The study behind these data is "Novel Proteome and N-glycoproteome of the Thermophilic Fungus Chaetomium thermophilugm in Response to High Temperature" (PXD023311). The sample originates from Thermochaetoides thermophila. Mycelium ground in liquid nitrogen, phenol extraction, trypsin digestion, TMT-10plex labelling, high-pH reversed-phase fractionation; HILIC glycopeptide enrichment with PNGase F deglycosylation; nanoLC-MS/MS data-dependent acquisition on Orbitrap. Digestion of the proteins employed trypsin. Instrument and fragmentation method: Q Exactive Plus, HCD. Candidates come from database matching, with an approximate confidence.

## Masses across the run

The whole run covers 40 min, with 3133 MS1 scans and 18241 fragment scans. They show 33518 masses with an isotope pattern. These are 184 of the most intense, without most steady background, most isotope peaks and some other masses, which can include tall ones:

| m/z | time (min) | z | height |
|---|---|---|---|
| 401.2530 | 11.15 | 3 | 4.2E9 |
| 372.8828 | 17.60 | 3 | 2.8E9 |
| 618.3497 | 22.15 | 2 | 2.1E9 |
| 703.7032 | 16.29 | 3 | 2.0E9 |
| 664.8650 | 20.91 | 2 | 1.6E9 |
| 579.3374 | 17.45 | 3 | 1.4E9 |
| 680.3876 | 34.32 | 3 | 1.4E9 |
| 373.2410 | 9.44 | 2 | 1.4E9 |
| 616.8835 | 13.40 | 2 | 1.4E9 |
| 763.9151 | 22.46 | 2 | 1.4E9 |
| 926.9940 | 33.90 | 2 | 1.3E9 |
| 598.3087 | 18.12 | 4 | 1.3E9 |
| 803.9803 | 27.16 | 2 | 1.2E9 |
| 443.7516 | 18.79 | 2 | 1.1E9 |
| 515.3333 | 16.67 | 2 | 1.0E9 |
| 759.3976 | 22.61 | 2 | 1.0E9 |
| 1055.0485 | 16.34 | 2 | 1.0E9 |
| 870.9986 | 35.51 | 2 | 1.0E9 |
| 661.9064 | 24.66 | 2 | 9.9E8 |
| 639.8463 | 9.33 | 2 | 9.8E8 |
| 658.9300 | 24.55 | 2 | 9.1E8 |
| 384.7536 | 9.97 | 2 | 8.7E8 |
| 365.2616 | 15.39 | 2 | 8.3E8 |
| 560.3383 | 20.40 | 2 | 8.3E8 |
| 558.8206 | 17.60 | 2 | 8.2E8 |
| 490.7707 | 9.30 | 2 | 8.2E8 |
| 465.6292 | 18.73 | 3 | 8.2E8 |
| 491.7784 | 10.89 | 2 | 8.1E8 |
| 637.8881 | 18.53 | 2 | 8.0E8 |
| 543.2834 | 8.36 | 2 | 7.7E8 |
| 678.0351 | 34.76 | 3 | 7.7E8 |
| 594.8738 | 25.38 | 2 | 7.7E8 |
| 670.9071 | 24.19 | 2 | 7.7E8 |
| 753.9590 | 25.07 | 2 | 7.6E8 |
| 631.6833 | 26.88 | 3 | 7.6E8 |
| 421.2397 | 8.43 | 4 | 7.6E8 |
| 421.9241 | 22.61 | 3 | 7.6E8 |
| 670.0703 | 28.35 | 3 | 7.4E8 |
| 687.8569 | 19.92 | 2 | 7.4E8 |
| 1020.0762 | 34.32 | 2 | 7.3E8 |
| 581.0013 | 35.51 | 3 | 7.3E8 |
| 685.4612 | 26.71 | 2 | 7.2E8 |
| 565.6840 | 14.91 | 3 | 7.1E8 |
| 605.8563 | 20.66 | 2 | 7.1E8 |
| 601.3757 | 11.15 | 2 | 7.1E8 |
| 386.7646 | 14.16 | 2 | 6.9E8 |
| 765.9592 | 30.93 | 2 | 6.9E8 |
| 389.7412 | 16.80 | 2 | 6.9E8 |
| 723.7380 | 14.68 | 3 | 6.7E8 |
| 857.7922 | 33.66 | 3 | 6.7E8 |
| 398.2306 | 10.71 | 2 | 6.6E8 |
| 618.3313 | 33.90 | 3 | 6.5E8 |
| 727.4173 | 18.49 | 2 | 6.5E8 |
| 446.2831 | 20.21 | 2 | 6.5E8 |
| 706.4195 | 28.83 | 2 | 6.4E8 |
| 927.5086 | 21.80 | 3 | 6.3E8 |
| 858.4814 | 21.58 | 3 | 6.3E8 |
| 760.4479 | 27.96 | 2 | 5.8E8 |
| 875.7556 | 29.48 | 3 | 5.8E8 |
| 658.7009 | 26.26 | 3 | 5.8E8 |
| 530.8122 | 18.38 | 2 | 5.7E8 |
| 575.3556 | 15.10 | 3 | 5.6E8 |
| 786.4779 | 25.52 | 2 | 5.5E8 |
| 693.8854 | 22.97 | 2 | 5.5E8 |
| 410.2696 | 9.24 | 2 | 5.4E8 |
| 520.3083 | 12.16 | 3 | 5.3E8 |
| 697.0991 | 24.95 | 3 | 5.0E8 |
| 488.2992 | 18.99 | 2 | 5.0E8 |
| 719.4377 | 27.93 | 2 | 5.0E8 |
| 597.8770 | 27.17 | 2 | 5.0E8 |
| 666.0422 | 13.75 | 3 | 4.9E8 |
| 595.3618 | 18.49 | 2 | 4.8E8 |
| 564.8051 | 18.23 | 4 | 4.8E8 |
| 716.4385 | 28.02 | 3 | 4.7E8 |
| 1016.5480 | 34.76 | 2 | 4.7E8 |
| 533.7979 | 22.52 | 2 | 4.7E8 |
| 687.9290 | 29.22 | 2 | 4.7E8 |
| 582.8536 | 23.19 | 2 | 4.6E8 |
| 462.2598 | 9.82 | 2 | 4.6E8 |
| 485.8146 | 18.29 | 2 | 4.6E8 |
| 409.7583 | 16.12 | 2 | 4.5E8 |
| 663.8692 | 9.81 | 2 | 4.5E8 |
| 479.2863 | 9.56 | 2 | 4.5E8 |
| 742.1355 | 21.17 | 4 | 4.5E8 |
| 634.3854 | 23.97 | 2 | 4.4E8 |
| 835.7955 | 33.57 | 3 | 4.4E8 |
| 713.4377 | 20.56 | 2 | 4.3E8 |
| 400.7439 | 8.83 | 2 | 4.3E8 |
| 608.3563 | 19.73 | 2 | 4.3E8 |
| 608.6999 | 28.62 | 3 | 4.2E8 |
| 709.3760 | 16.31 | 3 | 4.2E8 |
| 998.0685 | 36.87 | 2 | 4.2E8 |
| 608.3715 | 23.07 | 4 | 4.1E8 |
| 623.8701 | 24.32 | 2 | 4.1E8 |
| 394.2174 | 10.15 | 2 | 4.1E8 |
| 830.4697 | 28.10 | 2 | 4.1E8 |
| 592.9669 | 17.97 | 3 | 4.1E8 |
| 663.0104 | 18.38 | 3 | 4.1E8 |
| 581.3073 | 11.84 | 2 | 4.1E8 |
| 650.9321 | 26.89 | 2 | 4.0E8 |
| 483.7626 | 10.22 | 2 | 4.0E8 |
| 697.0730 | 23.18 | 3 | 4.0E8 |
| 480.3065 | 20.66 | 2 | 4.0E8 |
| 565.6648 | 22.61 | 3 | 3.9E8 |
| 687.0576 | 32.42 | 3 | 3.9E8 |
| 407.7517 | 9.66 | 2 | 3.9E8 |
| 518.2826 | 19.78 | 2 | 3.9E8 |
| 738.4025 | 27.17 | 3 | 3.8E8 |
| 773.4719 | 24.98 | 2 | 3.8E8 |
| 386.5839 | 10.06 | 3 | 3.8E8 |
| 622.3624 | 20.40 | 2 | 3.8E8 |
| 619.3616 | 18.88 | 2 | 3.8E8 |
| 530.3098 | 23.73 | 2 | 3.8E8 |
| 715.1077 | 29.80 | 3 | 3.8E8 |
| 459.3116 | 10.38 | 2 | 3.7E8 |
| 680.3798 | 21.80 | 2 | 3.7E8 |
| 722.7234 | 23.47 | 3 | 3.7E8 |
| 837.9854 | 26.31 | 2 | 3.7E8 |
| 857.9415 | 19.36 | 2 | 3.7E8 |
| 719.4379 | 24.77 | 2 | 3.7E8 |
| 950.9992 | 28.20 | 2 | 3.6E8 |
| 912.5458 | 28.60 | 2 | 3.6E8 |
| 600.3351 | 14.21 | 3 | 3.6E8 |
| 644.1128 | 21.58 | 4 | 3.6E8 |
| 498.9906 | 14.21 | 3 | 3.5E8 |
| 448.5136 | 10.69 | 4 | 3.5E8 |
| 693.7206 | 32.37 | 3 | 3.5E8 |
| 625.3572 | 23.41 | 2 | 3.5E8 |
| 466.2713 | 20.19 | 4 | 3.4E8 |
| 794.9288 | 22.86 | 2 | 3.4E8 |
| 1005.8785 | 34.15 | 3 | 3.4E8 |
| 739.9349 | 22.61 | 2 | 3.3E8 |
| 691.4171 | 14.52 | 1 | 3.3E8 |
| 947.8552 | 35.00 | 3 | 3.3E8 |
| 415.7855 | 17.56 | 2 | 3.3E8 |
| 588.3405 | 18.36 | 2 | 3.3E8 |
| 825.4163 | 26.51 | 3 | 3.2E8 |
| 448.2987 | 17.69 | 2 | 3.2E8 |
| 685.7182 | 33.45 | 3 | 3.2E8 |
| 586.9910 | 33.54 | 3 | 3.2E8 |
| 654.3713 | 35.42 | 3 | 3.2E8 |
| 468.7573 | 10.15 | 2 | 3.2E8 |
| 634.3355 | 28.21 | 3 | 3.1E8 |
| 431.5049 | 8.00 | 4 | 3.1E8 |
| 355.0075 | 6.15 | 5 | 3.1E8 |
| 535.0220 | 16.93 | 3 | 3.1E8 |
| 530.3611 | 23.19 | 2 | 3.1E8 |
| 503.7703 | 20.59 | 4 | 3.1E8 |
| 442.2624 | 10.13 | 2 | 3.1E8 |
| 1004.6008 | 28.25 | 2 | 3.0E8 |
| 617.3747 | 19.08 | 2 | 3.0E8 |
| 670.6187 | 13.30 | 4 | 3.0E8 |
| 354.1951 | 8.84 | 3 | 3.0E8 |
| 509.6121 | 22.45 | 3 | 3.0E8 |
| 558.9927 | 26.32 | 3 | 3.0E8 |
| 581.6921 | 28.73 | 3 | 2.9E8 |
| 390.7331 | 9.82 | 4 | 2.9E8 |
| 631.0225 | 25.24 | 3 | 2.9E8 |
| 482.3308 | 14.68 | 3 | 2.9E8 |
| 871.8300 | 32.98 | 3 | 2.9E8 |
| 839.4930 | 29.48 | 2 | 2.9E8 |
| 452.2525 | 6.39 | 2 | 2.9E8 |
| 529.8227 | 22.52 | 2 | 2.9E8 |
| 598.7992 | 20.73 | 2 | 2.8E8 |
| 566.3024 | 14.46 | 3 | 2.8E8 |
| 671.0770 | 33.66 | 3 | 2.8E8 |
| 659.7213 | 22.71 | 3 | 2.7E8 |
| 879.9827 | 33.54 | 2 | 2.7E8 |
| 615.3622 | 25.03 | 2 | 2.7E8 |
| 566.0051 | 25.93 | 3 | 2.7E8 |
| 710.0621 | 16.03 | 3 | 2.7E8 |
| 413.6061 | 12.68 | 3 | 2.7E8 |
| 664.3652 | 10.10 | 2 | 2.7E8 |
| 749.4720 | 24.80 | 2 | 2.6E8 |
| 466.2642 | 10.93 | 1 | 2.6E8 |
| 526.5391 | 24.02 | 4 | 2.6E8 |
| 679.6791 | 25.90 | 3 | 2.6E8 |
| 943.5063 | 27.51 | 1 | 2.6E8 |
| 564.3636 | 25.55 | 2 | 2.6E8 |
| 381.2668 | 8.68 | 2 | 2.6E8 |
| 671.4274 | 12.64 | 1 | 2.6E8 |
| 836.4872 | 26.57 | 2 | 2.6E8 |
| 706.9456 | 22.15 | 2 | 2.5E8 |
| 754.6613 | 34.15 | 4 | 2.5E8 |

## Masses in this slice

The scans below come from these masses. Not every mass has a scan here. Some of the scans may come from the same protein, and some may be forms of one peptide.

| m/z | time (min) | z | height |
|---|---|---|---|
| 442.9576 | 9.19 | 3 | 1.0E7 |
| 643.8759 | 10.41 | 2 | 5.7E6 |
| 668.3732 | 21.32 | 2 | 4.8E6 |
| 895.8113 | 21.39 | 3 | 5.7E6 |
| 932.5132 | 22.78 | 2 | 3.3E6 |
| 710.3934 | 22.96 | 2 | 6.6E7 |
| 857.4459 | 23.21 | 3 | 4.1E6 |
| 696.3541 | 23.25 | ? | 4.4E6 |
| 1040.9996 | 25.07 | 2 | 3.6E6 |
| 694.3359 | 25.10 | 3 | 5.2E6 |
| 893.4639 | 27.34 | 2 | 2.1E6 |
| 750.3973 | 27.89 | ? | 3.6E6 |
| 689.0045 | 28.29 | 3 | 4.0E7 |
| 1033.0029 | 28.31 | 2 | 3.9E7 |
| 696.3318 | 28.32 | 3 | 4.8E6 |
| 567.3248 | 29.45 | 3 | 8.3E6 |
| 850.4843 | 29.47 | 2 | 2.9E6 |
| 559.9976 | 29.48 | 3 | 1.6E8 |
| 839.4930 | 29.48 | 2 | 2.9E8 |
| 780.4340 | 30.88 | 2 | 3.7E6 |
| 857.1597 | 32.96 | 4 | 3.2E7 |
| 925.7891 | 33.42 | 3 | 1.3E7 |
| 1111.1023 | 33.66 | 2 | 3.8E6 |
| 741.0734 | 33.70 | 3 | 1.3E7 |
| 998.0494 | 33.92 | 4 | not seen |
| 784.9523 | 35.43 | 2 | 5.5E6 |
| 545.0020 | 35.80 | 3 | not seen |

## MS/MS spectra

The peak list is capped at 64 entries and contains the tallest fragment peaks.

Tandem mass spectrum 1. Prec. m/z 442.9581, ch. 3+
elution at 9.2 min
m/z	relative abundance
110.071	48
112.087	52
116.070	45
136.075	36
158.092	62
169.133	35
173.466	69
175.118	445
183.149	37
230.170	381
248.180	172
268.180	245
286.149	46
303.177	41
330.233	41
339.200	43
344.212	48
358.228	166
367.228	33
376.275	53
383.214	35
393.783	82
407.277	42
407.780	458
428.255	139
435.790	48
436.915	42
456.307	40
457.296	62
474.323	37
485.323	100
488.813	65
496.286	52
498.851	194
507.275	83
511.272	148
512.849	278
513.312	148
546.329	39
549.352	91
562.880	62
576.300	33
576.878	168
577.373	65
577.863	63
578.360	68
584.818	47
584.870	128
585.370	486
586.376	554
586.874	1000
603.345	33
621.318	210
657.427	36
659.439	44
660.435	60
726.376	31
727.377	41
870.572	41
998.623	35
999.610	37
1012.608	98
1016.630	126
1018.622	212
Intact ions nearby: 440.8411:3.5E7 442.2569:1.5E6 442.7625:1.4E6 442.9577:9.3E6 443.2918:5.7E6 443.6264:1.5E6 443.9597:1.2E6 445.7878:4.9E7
Sequence: (+229.16)-QVK(+229.16)PIQR - confident
Source protein: non-specific serine/threonine protein kinase (CTHT_0023350, G0S4S4, Chaetomium thermophilum)
Marked peaks:
  175.118 y1
  303.177 y2
  513.312 y4
  870.572 y5
  435.790 y5++
  485.323 y6++
  358.228 b1
  457.296 b2
  407.780 b3++
  456.307 b4++
  512.849 b5++
  576.878 b6++
  158.092 y1-NH3
  286.149 y2-NH3
  496.286 y4-NH3
  330.233 a1
  339.200 int(PIQ)
  112.087 Imm-R-NH3
  230.170 cleaved tag

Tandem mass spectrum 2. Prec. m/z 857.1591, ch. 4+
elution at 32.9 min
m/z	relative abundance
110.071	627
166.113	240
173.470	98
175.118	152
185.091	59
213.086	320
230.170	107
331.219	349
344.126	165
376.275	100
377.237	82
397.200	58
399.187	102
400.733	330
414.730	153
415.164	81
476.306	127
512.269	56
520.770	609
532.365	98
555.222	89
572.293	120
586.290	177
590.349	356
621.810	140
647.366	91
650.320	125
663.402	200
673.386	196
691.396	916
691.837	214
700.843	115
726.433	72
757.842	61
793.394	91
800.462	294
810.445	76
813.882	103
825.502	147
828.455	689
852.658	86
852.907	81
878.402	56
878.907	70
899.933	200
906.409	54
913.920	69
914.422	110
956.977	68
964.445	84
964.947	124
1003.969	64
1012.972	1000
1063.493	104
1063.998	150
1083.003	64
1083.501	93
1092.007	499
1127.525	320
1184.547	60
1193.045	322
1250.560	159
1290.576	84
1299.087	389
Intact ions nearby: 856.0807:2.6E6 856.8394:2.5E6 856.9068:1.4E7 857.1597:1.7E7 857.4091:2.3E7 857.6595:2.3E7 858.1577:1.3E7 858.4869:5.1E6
Sequence: (+229.16)-FVNTHPDMAGTPTAEIMSEMLEFEADRR picked at isotope +1 - confident
Source protein: V-type proton ATPase subunit (CTHT_0006530, G0RYF7, Chaetomium thermophilum)
Marked peaks:
  175.118 y1
  331.219 y2
  166.113 y2++
  793.394 y6
  397.200 y6++
  813.882 y13++
  878.402 y14++
  913.920 y15++
  964.445 y16++
  1012.972 y17++
  1063.493 y18++
  1092.007 y19++
  1127.525 y20++
  1193.045 y21++
  1250.560 y22++
  1299.087 y23++
  377.237 b1
  476.306 b2
  590.349 b3
  691.396 b4
  828.455 b5
  414.730 b5++
  520.770 b7++
  586.290 b8++
  621.810 b9++
  650.320 b10++
  700.843 b11++
  899.933 b15++
  1003.969 y17-H2O++
  1083.003 y19-H2O++
  1083.501 y19-NH3++
  1290.576 y23-NH3++
  673.386 b4-H2O
  810.445 b5-H2O
  691.837 b11-H2O++
  663.402 a4
  800.462 a5
  852.658 precursor-NH3++++
  185.091 int(PD-CO)
  213.086 int(PD)
  344.126 int(PDM)
  399.187 int(PTAE)
  415.164 int(PDMA)
  512.269 int(PTAEI)
  110.071 Imm-H
  230.170 cleaved tag
  852.907 precursor-NH3++++ iso1
  878.907 y14++ iso1
  914.422 y15++ iso1
  964.947 y16++ iso1
  1063.998 y18++ iso1

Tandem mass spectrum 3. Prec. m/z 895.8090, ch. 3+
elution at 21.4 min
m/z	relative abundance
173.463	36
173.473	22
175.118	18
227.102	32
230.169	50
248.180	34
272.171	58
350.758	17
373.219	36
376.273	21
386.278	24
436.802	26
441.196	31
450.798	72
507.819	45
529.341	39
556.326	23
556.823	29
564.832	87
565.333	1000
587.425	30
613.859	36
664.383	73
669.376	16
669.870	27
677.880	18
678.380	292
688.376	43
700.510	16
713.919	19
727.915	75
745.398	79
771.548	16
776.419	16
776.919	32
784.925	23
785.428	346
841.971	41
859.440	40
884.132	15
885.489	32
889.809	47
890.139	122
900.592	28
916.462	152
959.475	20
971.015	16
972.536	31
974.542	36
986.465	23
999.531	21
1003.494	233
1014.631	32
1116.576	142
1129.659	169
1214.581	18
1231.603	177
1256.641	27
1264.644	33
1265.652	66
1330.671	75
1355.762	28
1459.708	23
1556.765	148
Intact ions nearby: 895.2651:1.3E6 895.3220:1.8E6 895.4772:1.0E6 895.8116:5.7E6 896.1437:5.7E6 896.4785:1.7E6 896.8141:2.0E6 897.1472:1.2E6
Sequence: (+229.16)-K(+229.16)LAENDPEVDLSGNGPAFTPR - confident
Source protein: Large ribosomal subunit protein uL29m (CTHT_0029680, G0S8F3, Chaetomium thermophilum)
Marked peaks:
  175.118 y1
  272.171 y2
  373.219 y3
  688.376 y6
  745.398 y7
  859.440 y8
  916.462 y9
  1003.494 y10
  1116.576 y11
  1231.603 y12
  1330.671 y13
  1459.708 y14
  1556.765 y15
  587.425 b1
  700.510 b2
  350.758 b2++
  771.548 b3
  386.278 b3++
  900.592 b4
  450.798 b4++
  1014.631 b5
  507.819 b5++
  1129.659 b6
  565.333 b6++
  613.859 b7++
  1355.762 b8
  678.380 b8++
  727.915 b9++
  785.428 b10++
  841.971 b11++
  885.489 b12++
  971.015 b14++
  999.531 b15++
  986.465 y10-NH3
  1214.581 y12-NH3
  556.326 b6-H2O++
  556.823 b6-NH3++
  669.376 b8-H2O++
  669.870 b8-NH3++
  776.419 b10-H2O++
  776.919 b10-NH3++
  889.809 precursor-H2O+++
  890.139 precursor-NH3+++
  227.102 int(PE)
  441.196 int(DPEV)
  230.169 cleaved tag

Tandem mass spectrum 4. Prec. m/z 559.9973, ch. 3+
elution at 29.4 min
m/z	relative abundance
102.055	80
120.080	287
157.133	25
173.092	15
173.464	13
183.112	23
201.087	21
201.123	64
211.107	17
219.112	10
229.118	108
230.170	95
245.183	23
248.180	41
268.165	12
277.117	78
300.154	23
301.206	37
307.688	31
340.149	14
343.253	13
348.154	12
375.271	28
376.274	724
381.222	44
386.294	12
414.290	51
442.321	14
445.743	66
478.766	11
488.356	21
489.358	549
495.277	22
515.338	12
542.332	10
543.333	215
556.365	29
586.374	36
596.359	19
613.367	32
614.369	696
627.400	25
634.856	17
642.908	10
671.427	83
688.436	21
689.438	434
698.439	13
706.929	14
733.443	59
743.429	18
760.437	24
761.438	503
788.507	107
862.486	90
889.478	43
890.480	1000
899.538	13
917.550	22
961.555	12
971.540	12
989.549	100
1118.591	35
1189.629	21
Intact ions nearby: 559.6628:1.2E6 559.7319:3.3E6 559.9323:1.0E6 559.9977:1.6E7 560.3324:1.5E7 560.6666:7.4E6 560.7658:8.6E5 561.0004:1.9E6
Sequence: (+229.16)-AIEAFEVEAIK(+229.16) - confident
Source protein: ATP synthase subunit d, mitochondrial (CTHT_0014470, G0S1Q8, Chaetomium thermophilum)
Marked peaks:
  376.274 y1
  489.358 y2
  245.183 y2++
  689.438 y4
  788.507 y5
  917.550 y6
  301.206 b1
  414.290 b2
  543.333 b3
  614.369 b4
  761.438 b5
  890.480 b6
  989.549 b7
  1118.591 b8
  1189.629 b9
  671.427 y4-H2O
  899.538 y6-H2O
  596.359 b4-H2O
  743.429 b5-H2O
  971.540 b7-H2O
  386.294 a2
  515.338 a3
  586.374 a4
  733.443 a5
  862.486 a6
  961.555 a7
  173.092 int(EA-CO)
  201.087 int(EA)
  201.123 int(EV-CO)
  211.107 int(EV-H2O)
  219.112 int(AF)
  229.118 int(EV)
  277.117 int(FE)
  300.154 int(VEA)
  348.154 int(EAF)
  102.055 Imm-E
  120.080 Imm-F
  230.170 cleaved tag

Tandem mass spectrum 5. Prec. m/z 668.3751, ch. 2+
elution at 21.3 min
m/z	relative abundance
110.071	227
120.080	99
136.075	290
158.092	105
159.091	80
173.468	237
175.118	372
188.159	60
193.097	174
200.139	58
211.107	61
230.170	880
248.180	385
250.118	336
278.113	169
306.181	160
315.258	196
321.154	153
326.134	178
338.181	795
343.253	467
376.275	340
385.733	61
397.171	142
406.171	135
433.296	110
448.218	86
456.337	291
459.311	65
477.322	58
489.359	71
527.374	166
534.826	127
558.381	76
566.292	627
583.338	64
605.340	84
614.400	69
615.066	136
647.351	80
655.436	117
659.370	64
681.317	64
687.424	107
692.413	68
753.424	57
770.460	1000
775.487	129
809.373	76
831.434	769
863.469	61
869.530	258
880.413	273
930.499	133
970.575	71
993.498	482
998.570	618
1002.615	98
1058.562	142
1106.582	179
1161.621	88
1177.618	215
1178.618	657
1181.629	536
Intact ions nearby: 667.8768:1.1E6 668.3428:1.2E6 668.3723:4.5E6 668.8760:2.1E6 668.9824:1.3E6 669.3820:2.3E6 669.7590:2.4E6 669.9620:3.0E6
Sequence: (+229.16)-LLAQDVEYR - confident
Source protein: TBP-associated factor 6 (CTHT_0027640, G0S770, Chaetomium thermophilum)
Marked peaks:
  175.118 y1
  338.181 y2
  566.292 y4
  681.317 y5
  809.373 y6
  880.413 y7
  993.498 y8
  343.253 b1
  456.337 b2
  527.374 b3
  655.436 b4
  770.460 b5
  869.530 b6
  998.570 b7
  158.092 y1-NH3
  321.154 y2-NH3
  315.258 a1
  970.575 a7
  659.370 precursor-H2O++
  136.075 Imm-Y
  230.170 cleaved tag

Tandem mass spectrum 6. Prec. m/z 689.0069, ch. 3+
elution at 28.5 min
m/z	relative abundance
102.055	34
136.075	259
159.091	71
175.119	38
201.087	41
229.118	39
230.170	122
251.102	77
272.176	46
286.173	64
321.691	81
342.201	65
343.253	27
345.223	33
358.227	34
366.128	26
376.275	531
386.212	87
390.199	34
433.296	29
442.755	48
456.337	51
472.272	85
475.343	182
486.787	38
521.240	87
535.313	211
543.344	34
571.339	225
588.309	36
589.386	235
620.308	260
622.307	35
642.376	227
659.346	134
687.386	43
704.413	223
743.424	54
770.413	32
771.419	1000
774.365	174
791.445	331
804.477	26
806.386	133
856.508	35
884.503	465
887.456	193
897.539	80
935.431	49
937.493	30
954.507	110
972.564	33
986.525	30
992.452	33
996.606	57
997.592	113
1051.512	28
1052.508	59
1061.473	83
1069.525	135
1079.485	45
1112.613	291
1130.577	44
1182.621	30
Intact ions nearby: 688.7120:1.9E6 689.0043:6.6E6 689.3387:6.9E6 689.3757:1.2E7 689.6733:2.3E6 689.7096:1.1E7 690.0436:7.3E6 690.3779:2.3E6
Sequence: (+229.16)-C(+57.02)MVWEGSVLDANEGIR - confident
Source protein: Citrate synthase (CTHT_0010810, G0S0Q0, Chaetomium thermophilum)
Marked peaks:
  175.119 y1
  345.223 y3
  588.309 y5
  659.346 y6
  887.456 y8
  986.525 y9
  1130.577 y11
  390.199 b1
  521.240 b2
  620.308 b3
  806.386 b4
  935.431 b5
  992.452 b6
  1079.485 b7
  1061.473 b7-H2O
  102.055 Imm-E
  159.091 Imm-W
  230.170 cleaved tag

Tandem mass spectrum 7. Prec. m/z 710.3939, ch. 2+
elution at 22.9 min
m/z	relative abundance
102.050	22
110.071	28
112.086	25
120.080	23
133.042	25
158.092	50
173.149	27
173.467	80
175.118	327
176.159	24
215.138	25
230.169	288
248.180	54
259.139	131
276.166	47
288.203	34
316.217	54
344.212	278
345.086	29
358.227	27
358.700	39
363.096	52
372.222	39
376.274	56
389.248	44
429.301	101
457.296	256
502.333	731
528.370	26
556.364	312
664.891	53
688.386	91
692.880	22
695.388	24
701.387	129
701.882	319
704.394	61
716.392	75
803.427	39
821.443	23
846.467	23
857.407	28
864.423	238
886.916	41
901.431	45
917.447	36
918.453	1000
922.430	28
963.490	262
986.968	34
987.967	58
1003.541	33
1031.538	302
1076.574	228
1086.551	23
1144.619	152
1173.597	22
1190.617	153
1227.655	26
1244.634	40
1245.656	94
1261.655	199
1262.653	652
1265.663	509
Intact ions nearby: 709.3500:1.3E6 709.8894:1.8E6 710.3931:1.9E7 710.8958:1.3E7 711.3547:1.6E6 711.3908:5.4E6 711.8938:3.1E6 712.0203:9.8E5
Sequence: (+229.16)-NLVC(+57.02)SDLLTR - confident
Source protein: ATP-dependent RNA helicase DHH1 (CTHT_0018310, G0S2S5, Chaetomium thermophilum)
Marked peaks:
  175.118 y1
  276.166 y2
  389.248 y3
  502.333 y4
  704.394 y6
  864.423 y7
  963.490 y8
  1076.574 y9
  344.212 b1
  457.296 b2
  556.364 b3
  716.392 b4
  803.427 b5
  918.453 b6
  1031.538 b7
  1144.619 b8
  1245.656 b9
  158.092 y1-NH3
  259.139 y2-NH3
  372.222 y3-NH3
  901.431 b6-NH3
  1227.655 b9-H2O
  316.217 a1
  429.301 a2
  528.370 a3
  1003.541 a7
  701.387 precursor-H2O++
  701.882 precursor-NH3++
  215.138 int(LT)
  345.086 int(C(+57.02)SD-H2O)
  363.096 int(C(+57.02)SD)
  112.086 Imm-R-NH3
  133.042 Imm-C(cam)
  230.169 cleaved tag

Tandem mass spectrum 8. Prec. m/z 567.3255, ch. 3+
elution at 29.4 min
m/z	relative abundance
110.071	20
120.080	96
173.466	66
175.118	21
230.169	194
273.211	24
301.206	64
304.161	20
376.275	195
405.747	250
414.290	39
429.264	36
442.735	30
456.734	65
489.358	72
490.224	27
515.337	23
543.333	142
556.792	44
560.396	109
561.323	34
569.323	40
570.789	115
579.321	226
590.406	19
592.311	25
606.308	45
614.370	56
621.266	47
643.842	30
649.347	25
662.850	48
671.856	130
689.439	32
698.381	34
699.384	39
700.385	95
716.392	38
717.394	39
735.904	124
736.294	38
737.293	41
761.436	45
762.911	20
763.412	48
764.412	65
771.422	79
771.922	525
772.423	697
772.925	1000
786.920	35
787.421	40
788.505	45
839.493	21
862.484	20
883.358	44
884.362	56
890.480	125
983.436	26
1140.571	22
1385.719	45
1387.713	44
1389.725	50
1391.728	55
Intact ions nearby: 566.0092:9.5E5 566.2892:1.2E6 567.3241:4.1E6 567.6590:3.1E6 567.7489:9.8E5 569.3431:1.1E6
Relative to scan 4, the neutral mass is about 21.98 Da heavier. Shared peaks include that scan's b2, b3, b4, b5, y1, y2, y4 and y5. Shifted by that mass: scan 4's b8 to 1140.571.
Sequence: (+229.16)-AIEAFEVEAIK(+229.16) with a sodium ion in place of a proton (+21.982 Da) (unlocalised) - fairly confident
Source protein: ATP synthase subunit d, mitochondrial (CTHT_0014470, G0S1Q8, Chaetomium thermophilum)
Marked peaks:
  376.275 y1
  489.358 y2
  560.396 y3
  689.439 y4
  788.505 y5
  579.321 y8++
  643.842 y9++
  700.385 y10++
  301.206 b1
  414.290 b2
  543.333 b3
  614.370 b4
  761.436 b5
  1140.571 b8
  273.211 a1
  515.337 a3
  561.323 precursor-H2O+++
  120.080 Imm-F
  230.169 cleaved tag

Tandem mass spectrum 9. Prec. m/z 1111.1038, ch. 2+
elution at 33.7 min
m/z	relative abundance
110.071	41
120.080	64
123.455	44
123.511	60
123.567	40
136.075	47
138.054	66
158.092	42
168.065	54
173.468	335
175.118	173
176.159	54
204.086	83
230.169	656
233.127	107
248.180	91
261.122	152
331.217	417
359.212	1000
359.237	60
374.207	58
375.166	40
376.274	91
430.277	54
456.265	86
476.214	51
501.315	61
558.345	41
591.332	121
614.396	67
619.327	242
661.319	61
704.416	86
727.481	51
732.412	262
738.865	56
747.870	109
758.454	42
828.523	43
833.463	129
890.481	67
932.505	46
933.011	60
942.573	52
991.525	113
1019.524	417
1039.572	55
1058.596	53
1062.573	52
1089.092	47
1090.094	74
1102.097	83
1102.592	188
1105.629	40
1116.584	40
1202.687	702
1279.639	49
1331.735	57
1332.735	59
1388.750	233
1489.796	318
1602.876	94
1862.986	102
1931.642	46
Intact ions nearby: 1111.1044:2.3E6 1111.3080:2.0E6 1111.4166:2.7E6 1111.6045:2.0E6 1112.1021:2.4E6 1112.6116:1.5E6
Sequence: (+229.16)-EPYLTGEPYNTIIAAALR - confident
Source protein: alpha-glucosidase (CTHT_0064960, G0SG42, Chaetomium thermophilum)
Marked peaks:
  175.118 y1
  359.237 y3
  430.277 y4
  501.315 y5
  614.396 y6
  727.481 y7
  828.523 y8
  942.573 y9
  1105.629 y10
  1202.687 y11
  1331.735 y12
  1388.750 y13
  1489.796 y14
  1602.876 y15
  359.212 b1
  456.265 b2
  619.327 b3
  732.412 b4
  833.463 b5
  890.481 b6
  1019.524 b7
  1116.584 b8
  1279.639 b9
  1862.986 b15
  158.092 y1-NH3
  331.217 a1
  591.332 a3
  704.416 a4
  991.525 a7
  1102.097 precursor-H2O++
  1102.592 precursor-NH3++
  233.127 int(PY-CO)
  261.122 int(PY)
  374.207 int(PYL)
  375.166 int(PYN)
  476.214 int(PYNT)
  661.319 int(PYLTGE)
  136.075 Imm-Y
  230.169 cleaved tag
  1332.735 y12 iso1

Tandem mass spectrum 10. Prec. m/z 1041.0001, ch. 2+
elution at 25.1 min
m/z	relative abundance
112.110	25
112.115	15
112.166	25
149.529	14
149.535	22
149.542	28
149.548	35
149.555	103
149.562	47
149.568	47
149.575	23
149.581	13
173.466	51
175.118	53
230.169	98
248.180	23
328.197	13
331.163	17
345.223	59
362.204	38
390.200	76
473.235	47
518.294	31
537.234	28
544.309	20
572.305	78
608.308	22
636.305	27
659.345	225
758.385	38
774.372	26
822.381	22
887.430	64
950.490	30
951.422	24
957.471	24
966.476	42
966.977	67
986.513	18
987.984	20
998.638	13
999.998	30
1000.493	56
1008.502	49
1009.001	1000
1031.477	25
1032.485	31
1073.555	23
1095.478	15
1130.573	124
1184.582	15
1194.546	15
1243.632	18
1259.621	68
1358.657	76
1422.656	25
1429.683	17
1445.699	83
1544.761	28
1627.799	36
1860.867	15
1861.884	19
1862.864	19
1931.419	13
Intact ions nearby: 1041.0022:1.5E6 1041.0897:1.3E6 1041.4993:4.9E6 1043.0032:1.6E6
Relative to scan 6, this peptide measures about 15.99 Da heavier. The peaks in common include that scan's b1, y1, y3, y6 and y11. Shifted by that mass: that scan's b2 to 537.234, b3 to 636.305, b4 to 822.381, b5 to 951.422, b7 to 1095.478.
Sequence: (+229.16)-C(+57.02)M(+15.99)VWEGSVLDANEGIR - confident
Source protein: Citrate synthase (CTHT_0010810, G0S0Q0, Chaetomium thermophilum)
Marked peaks:
  175.118 y1
  345.223 y3
  659.345 y6
  774.372 y7
  1073.555 y10
  1130.573 y11
  1259.621 y12
  1445.699 y13
  1544.761 y14
  390.200 b1
  537.234 b2
  636.305 b3
  822.381 b4
  951.422 b5
  1095.478 b7
  1194.546 b8
  1422.656 b10
  328.197 y3-NH3
  1627.799 y15-CH4SO
  473.235 b2-CH4SO
  572.305 b3-CH4SO
  758.385 b4-CH4SO
  887.430 b5-CH4SO
  1031.477 b7-CH4SO
  1243.632 b9-CH4SO
  1358.657 b10-CH4SO
  362.204 a1
  608.308 a3
  1009.001 precursor-CH4SO++
  1032.485 precursor-NH3++
  230.169 cleaved tag

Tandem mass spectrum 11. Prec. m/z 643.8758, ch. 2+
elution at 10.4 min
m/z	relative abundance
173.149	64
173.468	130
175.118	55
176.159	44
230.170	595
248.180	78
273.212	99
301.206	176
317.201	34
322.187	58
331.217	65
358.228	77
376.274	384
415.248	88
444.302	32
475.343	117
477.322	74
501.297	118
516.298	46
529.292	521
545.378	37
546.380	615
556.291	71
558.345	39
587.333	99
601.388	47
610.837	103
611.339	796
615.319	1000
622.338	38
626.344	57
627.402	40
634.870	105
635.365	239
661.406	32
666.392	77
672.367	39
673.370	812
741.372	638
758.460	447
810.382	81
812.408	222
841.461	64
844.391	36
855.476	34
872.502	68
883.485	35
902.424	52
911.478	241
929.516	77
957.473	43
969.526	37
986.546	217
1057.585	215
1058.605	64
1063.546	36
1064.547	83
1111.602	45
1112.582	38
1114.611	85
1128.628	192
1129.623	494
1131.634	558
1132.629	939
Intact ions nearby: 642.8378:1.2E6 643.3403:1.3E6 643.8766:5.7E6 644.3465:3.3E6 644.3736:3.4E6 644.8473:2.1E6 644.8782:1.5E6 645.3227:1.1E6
Sequence: (+229.16)-AGGNPDAVK(+229.16) - confident
Source protein: non-specific serine/threonine protein kinase (CTHT_0023350, G0S4S4, Chaetomium thermophilum)
Marked peaks:
  376.274 y1
  475.343 y2
  546.380 y3
  661.406 y4
  758.460 y5
  872.502 y6
  929.516 y7
  986.546 y8
  301.206 b1
  358.228 b2
  415.248 b3
  529.292 b4
  626.344 b5
  741.372 b6
  812.408 b7
  911.478 b8
  855.476 y6-NH3
  969.526 y8-NH3
  273.212 a1
  501.297 a4
  883.485 a8
  634.870 precursor-H2O++
  635.365 precursor-NH3++
  230.170 cleaved tag

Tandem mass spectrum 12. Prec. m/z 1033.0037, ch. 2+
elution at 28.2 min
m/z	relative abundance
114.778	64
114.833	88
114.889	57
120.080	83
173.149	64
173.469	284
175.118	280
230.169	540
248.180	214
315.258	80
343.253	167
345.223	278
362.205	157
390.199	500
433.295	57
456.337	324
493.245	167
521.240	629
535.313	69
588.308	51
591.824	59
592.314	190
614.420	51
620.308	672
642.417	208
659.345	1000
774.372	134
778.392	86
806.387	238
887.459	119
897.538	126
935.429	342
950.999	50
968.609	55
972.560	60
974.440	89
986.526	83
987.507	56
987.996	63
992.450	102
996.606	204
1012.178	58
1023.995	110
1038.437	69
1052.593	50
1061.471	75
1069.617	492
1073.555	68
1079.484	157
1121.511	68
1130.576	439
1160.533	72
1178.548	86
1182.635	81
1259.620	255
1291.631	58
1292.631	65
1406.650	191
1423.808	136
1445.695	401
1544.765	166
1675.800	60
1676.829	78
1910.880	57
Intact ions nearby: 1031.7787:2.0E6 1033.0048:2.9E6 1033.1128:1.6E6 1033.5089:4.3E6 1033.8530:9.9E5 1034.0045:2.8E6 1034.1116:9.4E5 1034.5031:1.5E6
The same neutral mass as scan 6, in a different charge state and at about the same time. The peaks in common include scan 6's b7, y1, y3, y5, y6, y8, y9 and y11.
Sequence: (+229.16)-C(+57.02)MVWEGSVLDANEGIR - confident
Source protein: Citrate synthase (CTHT_0010810, G0S0Q0, Chaetomium thermophilum)
Marked peaks:
  175.118 y1
  345.223 y3
  588.308 y5
  659.345 y6
  774.372 y7
  887.459 y8
  986.526 y9
  1073.555 y10
  1130.576 y11
  1259.620 y12
  1445.695 y13
  1544.765 y14
  1675.800 y15
  390.199 b1
  521.240 b2
  620.308 b3
  806.387 b4
  935.429 b5
  992.450 b6
  1079.484 b7
  1178.548 b8
  1291.631 b9
  1406.650 b10
  974.440 b6-H2O
  1061.471 b7-H2O
  1160.533 b8-H2O
  362.205 a1
  493.245 a2
  592.314 a3
  778.392 a4
  1023.995 precursor-H2O++
  230.169 cleaved tag
  1292.631 b9 iso1

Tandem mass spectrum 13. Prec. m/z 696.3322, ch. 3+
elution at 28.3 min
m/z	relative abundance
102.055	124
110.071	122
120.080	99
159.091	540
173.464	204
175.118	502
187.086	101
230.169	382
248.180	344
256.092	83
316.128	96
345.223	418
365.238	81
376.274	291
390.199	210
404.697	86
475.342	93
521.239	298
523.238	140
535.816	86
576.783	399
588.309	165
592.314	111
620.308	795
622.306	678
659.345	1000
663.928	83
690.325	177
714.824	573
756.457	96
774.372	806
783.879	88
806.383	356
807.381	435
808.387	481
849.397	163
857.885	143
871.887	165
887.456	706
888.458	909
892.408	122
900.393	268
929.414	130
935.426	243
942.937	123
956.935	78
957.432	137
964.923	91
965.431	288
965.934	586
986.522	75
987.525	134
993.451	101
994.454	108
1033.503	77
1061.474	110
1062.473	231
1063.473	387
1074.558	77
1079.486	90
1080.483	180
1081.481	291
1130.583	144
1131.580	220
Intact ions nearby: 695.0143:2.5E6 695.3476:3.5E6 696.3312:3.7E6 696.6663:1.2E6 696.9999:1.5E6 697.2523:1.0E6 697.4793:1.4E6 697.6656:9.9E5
Against scan 6, the neutral mass is about 21.98 Da heavier. The peaks in common include that scan's b4, y1, y3, y5, y6, y8, y9 and y11.
Sequence: (+229.16)-C(+57.02)MVWEGSVLDANEGIR with a sodium ion in place of a proton (+21.982 Da) (unlocalised) - fairly confident
Source protein: Citrate synthase (CTHT_0010810, G0S0Q0, Chaetomium thermophilum)
Marked peaks:
  175.118 y1
  345.223 y3
  588.309 y5
  659.345 y6
  774.372 y7
  887.456 y8
  986.522 y9
  1130.583 y11
  783.879 y14++
  849.397 y15++
  390.199 b1
  521.239 b2
  620.308 b3
  806.383 b4
  592.314 a3
  690.325 precursor-H2O+++
  102.055 Imm-E
  159.091 Imm-W
  230.169 cleaved tag

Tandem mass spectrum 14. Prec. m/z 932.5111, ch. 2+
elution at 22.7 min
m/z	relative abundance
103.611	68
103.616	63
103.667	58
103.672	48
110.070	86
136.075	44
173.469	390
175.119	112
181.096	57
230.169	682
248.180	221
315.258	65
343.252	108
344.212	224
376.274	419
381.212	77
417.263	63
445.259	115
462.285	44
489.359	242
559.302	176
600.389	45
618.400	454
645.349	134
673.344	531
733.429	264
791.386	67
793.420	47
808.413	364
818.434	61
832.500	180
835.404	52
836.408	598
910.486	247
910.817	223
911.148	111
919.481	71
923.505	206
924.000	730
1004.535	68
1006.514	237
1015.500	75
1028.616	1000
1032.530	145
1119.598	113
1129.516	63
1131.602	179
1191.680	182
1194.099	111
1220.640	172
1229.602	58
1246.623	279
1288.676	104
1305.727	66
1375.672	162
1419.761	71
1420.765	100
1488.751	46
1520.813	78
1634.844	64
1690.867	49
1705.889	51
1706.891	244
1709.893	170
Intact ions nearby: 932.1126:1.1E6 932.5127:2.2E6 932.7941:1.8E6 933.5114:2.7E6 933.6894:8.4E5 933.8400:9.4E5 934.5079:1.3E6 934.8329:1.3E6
Sequence: (+229.16)-NTNNYPVVDELK(+229.16) - confident
Source protein: alpha-glucosidase (CTHT_0064960, G0SG42, Chaetomium thermophilum)
Marked peaks:
  376.274 y1
  489.359 y2
  618.400 y3
  733.429 y4
  832.500 y5
  1028.616 y7
  1191.680 y8
  1305.727 y9
  1419.761 y10
  1520.813 y11
  344.212 b1
  445.259 b2
  559.302 b3
  673.344 b4
  836.408 b5
  1032.530 b7
  1131.602 b8
  1246.623 b9
  1375.672 b10
  1488.751 b11
  600.389 y3-H2O
  1015.500 b7-NH3
  1229.602 b9-NH3
  417.263 a2
  645.349 a4
  808.413 a5
  1004.535 a7
  923.505 precursor-H2O++
  924.000 precursor-NH3++
  136.075 Imm-Y
  230.169 cleaved tag
  1420.765 y10 iso1

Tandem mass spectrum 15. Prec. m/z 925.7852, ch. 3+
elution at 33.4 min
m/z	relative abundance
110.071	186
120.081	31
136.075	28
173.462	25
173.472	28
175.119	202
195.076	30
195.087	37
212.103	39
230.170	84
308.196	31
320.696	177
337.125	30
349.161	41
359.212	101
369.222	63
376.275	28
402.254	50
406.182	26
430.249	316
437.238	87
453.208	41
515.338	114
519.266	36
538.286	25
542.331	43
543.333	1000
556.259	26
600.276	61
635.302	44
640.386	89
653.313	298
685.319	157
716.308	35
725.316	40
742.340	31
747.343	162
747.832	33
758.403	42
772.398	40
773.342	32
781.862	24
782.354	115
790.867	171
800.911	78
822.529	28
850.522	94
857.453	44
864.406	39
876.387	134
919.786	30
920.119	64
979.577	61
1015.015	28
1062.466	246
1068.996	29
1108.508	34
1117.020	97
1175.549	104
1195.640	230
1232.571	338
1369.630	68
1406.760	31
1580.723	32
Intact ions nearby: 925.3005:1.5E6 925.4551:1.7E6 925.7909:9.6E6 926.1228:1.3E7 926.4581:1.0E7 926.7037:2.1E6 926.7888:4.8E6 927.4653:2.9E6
Sequence: (+229.16)-EALPPIETDPNHGLWEFFYDR - fairly confident
Source protein: Large ribosomal subunit protein uL29m (CTHT_0029680, G0S8F3, Chaetomium thermophilum)
Marked peaks:
  175.119 y1
  453.208 y3
  600.276 y4
  747.343 y5
  876.387 y6
  1062.466 y7
  1175.549 y8
  1232.571 y9
  1369.630 y10
  685.319 y10++
  742.340 y11++
  1580.723 y12
  790.867 y12++
  1117.020 y18++
  359.212 b1
  430.249 b2
  543.333 b3
  640.386 b4
  850.522 b6
  1195.640 b9
  772.398 b12++
  800.911 b13++
  857.453 b14++
  1015.015 b16++
  781.862 y12-H2O++
  782.354 y12-NH3++
  1108.508 y18-NH3++
  402.254 a2
  515.338 a3
  822.529 a6
  919.786 precursor-H2O+++
  920.119 precursor-NH3+++
  195.087 int(HG)
  212.103 int(PN)
  308.196 int(LPP)
  349.161 int(PNH)
  406.182 int(PNHG)
  437.238 int(PPIE)
  519.266 int(PNHGL)
  538.286 int(PPIET)
  556.259 int(PIETD)
  653.313 int(PPIETD)
  110.071 Imm-H
  120.081 Imm-F
  136.075 Imm-Y
  230.170 cleaved tag

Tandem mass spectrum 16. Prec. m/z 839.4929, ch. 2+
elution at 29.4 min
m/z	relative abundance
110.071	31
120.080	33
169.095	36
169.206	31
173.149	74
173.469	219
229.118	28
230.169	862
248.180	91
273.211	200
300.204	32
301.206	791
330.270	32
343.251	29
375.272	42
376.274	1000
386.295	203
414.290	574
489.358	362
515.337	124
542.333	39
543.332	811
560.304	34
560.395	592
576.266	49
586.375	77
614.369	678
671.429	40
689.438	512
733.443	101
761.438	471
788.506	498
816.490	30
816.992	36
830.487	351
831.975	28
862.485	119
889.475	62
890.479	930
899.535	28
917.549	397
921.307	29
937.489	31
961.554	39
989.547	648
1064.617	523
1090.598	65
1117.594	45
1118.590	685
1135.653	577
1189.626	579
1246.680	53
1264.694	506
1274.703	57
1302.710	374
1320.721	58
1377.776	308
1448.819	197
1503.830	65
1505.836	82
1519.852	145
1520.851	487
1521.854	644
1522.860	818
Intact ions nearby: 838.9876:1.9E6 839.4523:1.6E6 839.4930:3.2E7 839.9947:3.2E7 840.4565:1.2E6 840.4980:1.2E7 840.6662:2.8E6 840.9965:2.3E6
Same neutral mass as scan 4, at another charge and at about the same time. Recurring here: that scan's b7, b8, b9, y1, y2, y4, y5 and y6.
Sequence: (+229.16)-AIEAFEVEAIK(+229.16) - confident
Source protein: ATP synthase subunit d, mitochondrial (CTHT_0014470, G0S1Q8, Chaetomium thermophilum)
Marked peaks:
  376.274 y1
  489.358 y2
  560.395 y3
  689.438 y4
  788.506 y5
  917.549 y6
  1064.617 y7
  1135.653 y8
  1264.694 y9
  1377.776 y10
  301.206 b1
  414.290 b2
  543.332 b3
  614.369 b4
  761.438 b5
  890.479 b6
  989.547 b7
  1118.590 b8
  1189.626 b9
  1302.710 b10
  671.429 y4-H2O
  899.535 y6-H2O
  1246.680 y9-H2O
  273.211 a1
  386.295 a2
  515.337 a3
  586.375 a4
  733.443 a5
  862.485 a6
  961.554 a7
  1090.598 a8
  830.487 precursor-H2O++
  229.118 int(EV)
  120.080 Imm-F
  230.169 cleaved tag

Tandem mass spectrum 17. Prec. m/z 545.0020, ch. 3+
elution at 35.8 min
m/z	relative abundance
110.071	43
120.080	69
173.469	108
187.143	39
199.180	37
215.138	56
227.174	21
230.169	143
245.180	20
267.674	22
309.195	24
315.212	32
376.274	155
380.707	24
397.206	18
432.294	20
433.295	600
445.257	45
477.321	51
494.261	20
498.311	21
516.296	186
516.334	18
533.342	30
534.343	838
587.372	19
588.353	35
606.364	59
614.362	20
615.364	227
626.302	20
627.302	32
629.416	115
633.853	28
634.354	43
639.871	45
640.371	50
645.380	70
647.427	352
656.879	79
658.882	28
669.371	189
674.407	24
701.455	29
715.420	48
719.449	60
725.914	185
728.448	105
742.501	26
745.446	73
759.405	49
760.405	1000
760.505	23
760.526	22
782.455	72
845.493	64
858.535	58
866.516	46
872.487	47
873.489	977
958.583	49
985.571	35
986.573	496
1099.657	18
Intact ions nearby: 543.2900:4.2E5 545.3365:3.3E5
Sequence: not identified

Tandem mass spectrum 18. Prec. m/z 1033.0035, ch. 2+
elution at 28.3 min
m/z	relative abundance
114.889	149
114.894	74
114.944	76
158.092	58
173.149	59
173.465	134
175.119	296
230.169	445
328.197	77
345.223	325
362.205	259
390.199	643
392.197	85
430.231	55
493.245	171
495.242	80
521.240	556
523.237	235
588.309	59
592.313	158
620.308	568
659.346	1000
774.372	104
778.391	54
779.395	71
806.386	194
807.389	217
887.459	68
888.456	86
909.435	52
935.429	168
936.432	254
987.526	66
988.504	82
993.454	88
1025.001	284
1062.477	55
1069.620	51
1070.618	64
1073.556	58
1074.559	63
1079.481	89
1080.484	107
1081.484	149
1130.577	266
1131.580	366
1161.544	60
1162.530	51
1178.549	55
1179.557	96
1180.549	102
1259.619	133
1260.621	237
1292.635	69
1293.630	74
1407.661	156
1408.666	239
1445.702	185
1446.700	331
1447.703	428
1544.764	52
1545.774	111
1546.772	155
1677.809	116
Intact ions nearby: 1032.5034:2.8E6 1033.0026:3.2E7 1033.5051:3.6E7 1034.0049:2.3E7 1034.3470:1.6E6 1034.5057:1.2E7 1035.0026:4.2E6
The same precursor as scan 12 and at about the same time. Shared peaks include scan 12's y6, y7, y8, y10, y11, y12, y13 and y14.
Sequence: (+229.16)-C(+57.02)MVWEGSVLDANEGIR - confident
Source protein: Citrate synthase (CTHT_0010810, G0S0Q0, Chaetomium thermophilum)
Marked peaks:
  175.119 y1
  345.223 y3
  588.309 y5
  659.346 y6
  774.372 y7
  887.459 y8
  1073.556 y10
  1130.577 y11
  1259.619 y12
  1445.702 y13
  1544.764 y14
  390.199 b1
  521.240 b2
  620.308 b3
  806.386 b4
  935.429 b5
  1079.481 b7
  1178.549 b8
  158.092 y1-NH3
  328.197 y3-NH3
  362.205 a1
  493.245 a2
  592.313 a3
  778.391 a4
  230.169 cleaved tag
  1074.559 y10 iso1
  1080.484 b7 iso1
  1131.580 y11 iso1

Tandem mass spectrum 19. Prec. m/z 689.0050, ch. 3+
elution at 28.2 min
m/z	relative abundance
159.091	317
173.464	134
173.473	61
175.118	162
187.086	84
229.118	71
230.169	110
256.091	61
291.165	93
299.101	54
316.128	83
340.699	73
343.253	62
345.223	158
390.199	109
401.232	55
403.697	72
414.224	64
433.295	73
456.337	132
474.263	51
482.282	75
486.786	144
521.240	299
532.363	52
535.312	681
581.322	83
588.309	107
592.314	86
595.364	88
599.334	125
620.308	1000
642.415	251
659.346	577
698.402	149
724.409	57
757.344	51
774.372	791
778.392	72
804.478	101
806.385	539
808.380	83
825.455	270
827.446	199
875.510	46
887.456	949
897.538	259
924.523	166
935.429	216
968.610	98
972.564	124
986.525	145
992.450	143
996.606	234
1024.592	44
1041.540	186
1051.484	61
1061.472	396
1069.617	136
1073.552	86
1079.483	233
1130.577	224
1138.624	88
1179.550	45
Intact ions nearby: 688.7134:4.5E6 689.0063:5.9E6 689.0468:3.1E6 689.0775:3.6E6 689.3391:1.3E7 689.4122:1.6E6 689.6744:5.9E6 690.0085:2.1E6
The same neutral mass as scan 12, at another charge and at about the same time. The peaks in common include scan 12's y3, y5, y6, y7, y8, y9, y10 and y11.
Sequence: (+229.16)-C(+57.02)MVWEGSVLDANEGIR - confident
Source protein: Citrate synthase (CTHT_0010810, G0S0Q0, Chaetomium thermophilum)
Marked peaks:
  175.118 y1
  345.223 y3
  474.263 y4
  588.309 y5
  659.346 y6
  774.372 y7
  887.456 y8
  986.525 y9
  1073.552 y10
  1130.577 y11
  390.199 b1
  521.240 b2
  620.308 b3
  806.385 b4
  935.429 b5
  992.450 b6
  1079.483 b7
  757.344 y7-NH3
  1061.472 b7-H2O
  592.314 a3
  778.392 a4
  1051.484 a7
  229.118 int(LD)
  316.128 int(WE)
  159.091 Imm-W
  230.169 cleaved tag

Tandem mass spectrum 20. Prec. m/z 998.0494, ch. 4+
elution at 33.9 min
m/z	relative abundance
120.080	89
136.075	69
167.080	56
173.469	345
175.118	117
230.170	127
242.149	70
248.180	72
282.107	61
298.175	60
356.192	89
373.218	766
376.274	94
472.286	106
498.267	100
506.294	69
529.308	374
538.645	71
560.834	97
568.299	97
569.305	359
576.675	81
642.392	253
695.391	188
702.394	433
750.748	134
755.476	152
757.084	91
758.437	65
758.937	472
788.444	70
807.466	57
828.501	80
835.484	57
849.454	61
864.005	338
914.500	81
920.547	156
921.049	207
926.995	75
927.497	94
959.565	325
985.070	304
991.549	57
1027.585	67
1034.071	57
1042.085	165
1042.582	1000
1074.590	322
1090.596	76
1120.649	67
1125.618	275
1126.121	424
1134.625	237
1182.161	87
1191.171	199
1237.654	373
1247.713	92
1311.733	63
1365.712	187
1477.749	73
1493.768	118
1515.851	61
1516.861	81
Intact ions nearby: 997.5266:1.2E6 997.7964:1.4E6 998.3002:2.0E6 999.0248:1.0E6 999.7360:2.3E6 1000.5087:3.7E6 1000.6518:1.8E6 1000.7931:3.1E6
Sequence: (+229.16)-MHAPPK(+229.16)PADIPILEDPSILQQYDGFLLGVPTR picked at isotope +2 - confident
Source protein: Putative cytoplasm protein (CTHT_0055190, G0SBY0, Chaetomium thermophilum)
Marked peaks:
  175.118 y1
  373.218 y3
  472.286 y4
  529.308 y5
  642.392 y6
  755.476 y7
  959.565 y9
  1074.590 y10
  1237.654 y11
  1365.712 y12
  1493.768 y13
  498.267 b2
  569.305 b3
  560.834 b6++
  702.394 b9++
  1516.861 b10
  758.937 b10++
  506.294 b10+++
  807.466 b11++
  538.645 b11+++
  864.005 b12++
  920.547 b13++
  985.070 b14++
  1042.582 b15++
  695.391 b15+++
  1134.625 b17++
  1191.171 b18++
  1247.713 b19++
  1311.733 b20++
  356.192 y3-NH3
  1034.071 b15-NH3++
  1125.618 b17-H2O++
  1182.161 b18-H2O++
  242.149 int(LQ)
  298.175 int(PSI)
  568.299 int(PILED)
  835.484 int(PPK(+229.16)PAD)
  120.080 Imm-F
  136.075 Imm-Y
  230.170 cleaved tag
  921.049 b13++ iso1
  1126.121 b17-H2O++ iso1

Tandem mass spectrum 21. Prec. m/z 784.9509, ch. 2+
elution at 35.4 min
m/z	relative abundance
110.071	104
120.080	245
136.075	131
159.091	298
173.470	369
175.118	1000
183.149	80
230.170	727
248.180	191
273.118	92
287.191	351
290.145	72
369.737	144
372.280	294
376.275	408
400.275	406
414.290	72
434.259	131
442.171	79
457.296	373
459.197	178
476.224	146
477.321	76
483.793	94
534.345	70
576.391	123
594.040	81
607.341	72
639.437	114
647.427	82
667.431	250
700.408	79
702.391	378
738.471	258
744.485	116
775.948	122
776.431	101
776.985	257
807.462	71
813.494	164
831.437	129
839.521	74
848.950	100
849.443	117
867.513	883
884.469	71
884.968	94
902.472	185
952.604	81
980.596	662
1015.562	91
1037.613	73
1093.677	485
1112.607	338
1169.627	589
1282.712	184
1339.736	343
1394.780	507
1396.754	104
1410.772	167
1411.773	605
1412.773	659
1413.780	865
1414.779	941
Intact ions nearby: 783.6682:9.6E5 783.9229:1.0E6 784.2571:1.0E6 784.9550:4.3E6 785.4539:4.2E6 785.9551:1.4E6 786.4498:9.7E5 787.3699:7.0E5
Sequence: (+229.16)-GLGPLAQ(+0.98)LIWDR - confident
Source protein: Citrate synthase (CTHT_0010810, G0S0Q0, Chaetomium thermophilum)
Marked peaks:
  175.118 y1
  290.145 y2
  476.224 y3
  702.391 y5
  831.437 y6
  902.472 y7
  1015.562 y8
  1112.607 y9
  1169.627 y10
  1282.712 y11
  287.191 b1
  400.275 b2
  457.296 b3
  667.431 b5
  738.471 b6
  867.513 b7
  980.596 b8
  1093.677 b9
  1394.780 b11
  273.118 y2-NH3
  459.197 y3-NH3
  372.280 a2
  639.437 a5
  839.521 a7
  952.604 a8
  775.948 precursor-H2O++
  776.431 precursor-NH3++
  159.091 Imm-W
  230.170 cleaved tag

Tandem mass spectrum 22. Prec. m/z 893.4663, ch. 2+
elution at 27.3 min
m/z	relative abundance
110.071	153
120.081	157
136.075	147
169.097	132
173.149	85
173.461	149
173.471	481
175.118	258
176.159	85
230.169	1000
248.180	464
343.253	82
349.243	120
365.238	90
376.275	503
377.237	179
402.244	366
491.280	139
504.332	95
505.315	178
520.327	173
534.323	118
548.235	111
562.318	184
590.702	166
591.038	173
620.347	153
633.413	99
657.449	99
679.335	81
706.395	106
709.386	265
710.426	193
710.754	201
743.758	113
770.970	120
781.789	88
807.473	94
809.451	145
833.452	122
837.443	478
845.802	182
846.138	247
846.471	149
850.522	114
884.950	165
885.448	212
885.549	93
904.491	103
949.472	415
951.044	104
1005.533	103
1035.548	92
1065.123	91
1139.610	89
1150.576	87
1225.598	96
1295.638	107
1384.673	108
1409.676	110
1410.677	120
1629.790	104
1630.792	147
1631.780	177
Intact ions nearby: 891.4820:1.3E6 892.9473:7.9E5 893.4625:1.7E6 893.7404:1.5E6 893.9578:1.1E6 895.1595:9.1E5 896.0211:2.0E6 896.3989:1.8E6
Sequence: (+229.16)-FNAFQPATYDLNR - fairly confident
Source protein: ATP synthase subunit d, mitochondrial (CTHT_0014470, G0S1Q8, Chaetomium thermophilum)
Marked peaks:
  175.118 y1
  402.244 y3
  949.472 y8
  1295.638 y11
  1409.676 y12
  377.237 b1
  491.280 b2
  562.318 b3
  709.386 b4
  837.443 b5
  1005.533 b7
  1384.673 b10
  349.243 a1
  534.323 a3
  809.451 a5
  884.950 precursor-NH3++
  548.235 int(PATYD)
  120.081 Imm-F
  136.075 Imm-Y
  230.169 cleaved tag
  885.448 precursor-NH3++ iso1
  1410.677 y12 iso1

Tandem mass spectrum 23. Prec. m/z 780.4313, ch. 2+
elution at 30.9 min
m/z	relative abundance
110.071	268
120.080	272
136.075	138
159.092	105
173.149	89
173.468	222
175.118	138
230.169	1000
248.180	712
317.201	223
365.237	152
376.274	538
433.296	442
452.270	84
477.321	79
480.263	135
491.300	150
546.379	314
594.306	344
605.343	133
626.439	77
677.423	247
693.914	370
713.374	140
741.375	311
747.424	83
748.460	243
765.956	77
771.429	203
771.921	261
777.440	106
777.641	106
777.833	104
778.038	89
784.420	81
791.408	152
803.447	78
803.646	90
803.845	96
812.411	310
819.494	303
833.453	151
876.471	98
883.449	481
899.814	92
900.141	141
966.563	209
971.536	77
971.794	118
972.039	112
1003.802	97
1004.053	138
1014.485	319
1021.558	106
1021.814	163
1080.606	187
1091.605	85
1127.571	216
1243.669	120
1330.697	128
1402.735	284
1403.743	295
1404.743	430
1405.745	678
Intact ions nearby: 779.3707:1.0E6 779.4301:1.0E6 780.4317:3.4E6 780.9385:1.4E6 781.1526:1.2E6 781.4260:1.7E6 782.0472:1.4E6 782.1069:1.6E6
Sequence: (+229.16)-SYNFAAMLGK(+229.16) - confident
Source protein: Citrate synthase (CTHT_0010810, G0S0Q0, Chaetomium thermophilum)
Marked peaks:
  376.274 y1
  433.296 y2
  546.379 y3
  677.423 y4
  748.460 y5
  819.494 y6
  966.563 y7
  1080.606 y8
  1243.669 y9
  317.201 b1
  480.263 b2
  594.306 b3
  741.375 b4
  812.411 b5
  883.449 b6
  1014.485 b7
  1127.571 b8
  452.270 a2
  784.420 a5
  771.429 precursor-H2O++
  771.921 precursor-NH3++
  120.080 Imm-F
  136.075 Imm-Y
  230.169 cleaved tag

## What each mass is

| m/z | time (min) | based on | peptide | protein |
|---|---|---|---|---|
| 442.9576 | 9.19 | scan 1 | (+229.16)-QVK(+229.16)PIQR | non-specific serine/threonine protein kinase (G0S4S4) |
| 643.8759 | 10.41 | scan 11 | (+229.16)-AGGNPDAVK(+229.16) | non-specific serine/threonine protein kinase (G0S4S4) |
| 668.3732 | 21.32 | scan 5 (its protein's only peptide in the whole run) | (+229.16)-LLAQDVEYR | TBP-associated factor 6 (G0S770) (rests on one peptide) |
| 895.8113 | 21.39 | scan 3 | (+229.16)-K(+229.16)LAENDPEVDLSGNGPAFTPR | Large ribosomal subunit protein uL29m (G0S8F3) |
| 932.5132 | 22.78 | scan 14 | (+229.16)-NTNNYPVVDELK(+229.16) | alpha-glucosidase (G0SG42) |
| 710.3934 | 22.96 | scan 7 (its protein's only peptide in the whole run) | (+229.16)-NLVC(+57.02)SDLLTR | ATP-dependent RNA helicase DHH1 (G0S2S5) (rests on one peptide) |
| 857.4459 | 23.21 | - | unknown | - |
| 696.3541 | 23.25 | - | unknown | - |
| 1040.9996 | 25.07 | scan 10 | (+229.16)-C(+57.02)M(+15.99)VWEGSVLDANEGIR | Citrate synthase (G0S0Q0) |
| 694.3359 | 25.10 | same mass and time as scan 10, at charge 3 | (+229.16)-C(+57.02)M(+15.99)VWEGSVLDANEGIR | Citrate synthase (G0S0Q0) |
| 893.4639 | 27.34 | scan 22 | (+229.16)-FNAFQPATYDLNR | ATP synthase subunit d, mitochondrial (G0S1Q8) |
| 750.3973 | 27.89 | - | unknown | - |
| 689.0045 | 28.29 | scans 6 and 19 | (+229.16)-C(+57.02)MVWEGSVLDANEGIR | Citrate synthase (G0S0Q0) |
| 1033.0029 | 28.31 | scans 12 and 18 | (+229.16)-C(+57.02)MVWEGSVLDANEGIR | Citrate synthase (G0S0Q0) |
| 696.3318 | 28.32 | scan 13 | (+229.16)-C(+57.02)MVWEGSVLDANEGIR with a sodium ion in place of a proton (+21.982 Da) (unlocalised) | Citrate synthase (G0S0Q0) |
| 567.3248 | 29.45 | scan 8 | (+229.16)-AIEAFEVEAIK(+229.16) + a sodium ion in place of a proton (+21.982 Da) (site open) | ATP synthase subunit d, mitochondrial (G0S1Q8) |
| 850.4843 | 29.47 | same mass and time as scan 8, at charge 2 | (+229.16)-AIEAFEVEAIK(+229.16) plus a sodium ion in place of a proton (+21.982 Da), site not determined | ATP synthase subunit d, mitochondrial (G0S1Q8) |
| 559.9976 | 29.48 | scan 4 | (+229.16)-AIEAFEVEAIK(+229.16) | ATP synthase subunit d, mitochondrial (G0S1Q8) |
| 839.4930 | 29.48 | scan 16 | (+229.16)-AIEAFEVEAIK(+229.16) | ATP synthase subunit d, mitochondrial (G0S1Q8) |
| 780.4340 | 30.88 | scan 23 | (+229.16)-SYNFAAMLGK(+229.16) | Citrate synthase (G0S0Q0) |
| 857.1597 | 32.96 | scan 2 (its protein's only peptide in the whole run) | (+229.16)-FVNTHPDMAGTPTAEIMSEMLEFEADRR picked at isotope +1 | V-type proton ATPase subunit (G0RYF7) (rests on one peptide) |
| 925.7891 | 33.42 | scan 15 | (+229.16)-EALPPIETDPNHGLWEFFYDR | Large ribosomal subunit protein uL29m (G0S8F3) |
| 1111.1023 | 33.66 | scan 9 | (+229.16)-EPYLTGEPYNTIIAAALR | alpha-glucosidase (G0SG42) |
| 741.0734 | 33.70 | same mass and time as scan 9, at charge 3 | (+229.16)-EPYLTGEPYNTIIAAALR | alpha-glucosidase (G0SG42) |
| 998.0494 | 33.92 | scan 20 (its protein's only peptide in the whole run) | (+229.16)-MHAPPK(+229.16)PADIPILEDPSILQQYDGFLLGVPTR picked at isotope +2 | Putative cytoplasm protein (G0SBY0) (rests on one peptide) |
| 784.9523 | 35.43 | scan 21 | (+229.16)-GLGPLAQ(+0.98)LIWDR | Citrate synthase (G0S0Q0) |
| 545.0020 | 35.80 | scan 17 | unknown | - |

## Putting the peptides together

- Scans 1 and 11: 2 peptides of non-specific serine/threonine protein kinase (CTHT_0023350, G0S4S4, Chaetomium thermophilum). These scans cover residues 291-297 and 500-508 of its 842 residues.
- Scans 3 and 15: 2 peptides of Large ribosomal subunit protein uL29m (CTHT_0029680, G0S8F3, Chaetomium thermophilum). These scans cover residues 100-120 and 213-233 of its 281 residues.
- Scans 4, 8, 16 and 22: 2 peptides of ATP synthase subunit d, mitochondrial (CTHT_0014470, G0S1Q8, Chaetomium thermophilum). These scans cover residues 75-87 and 91-101 of its 173 residues.
- Scans 6, 10, 12, 13, 18, 19, 21 and 23: 3 peptides of Citrate synthase (CTHT_0010810, G0S0Q0, Chaetomium thermophilum). These scans cover residues 80-95, 241-250 and 438-449 of its 473 residues.
- Scans 9 and 14: 2 peptides of alpha-glucosidase (CTHT_0064960, G0SG42, Chaetomium thermophilum). These scans cover residues 487-498 and 700-717 of its 977 residues.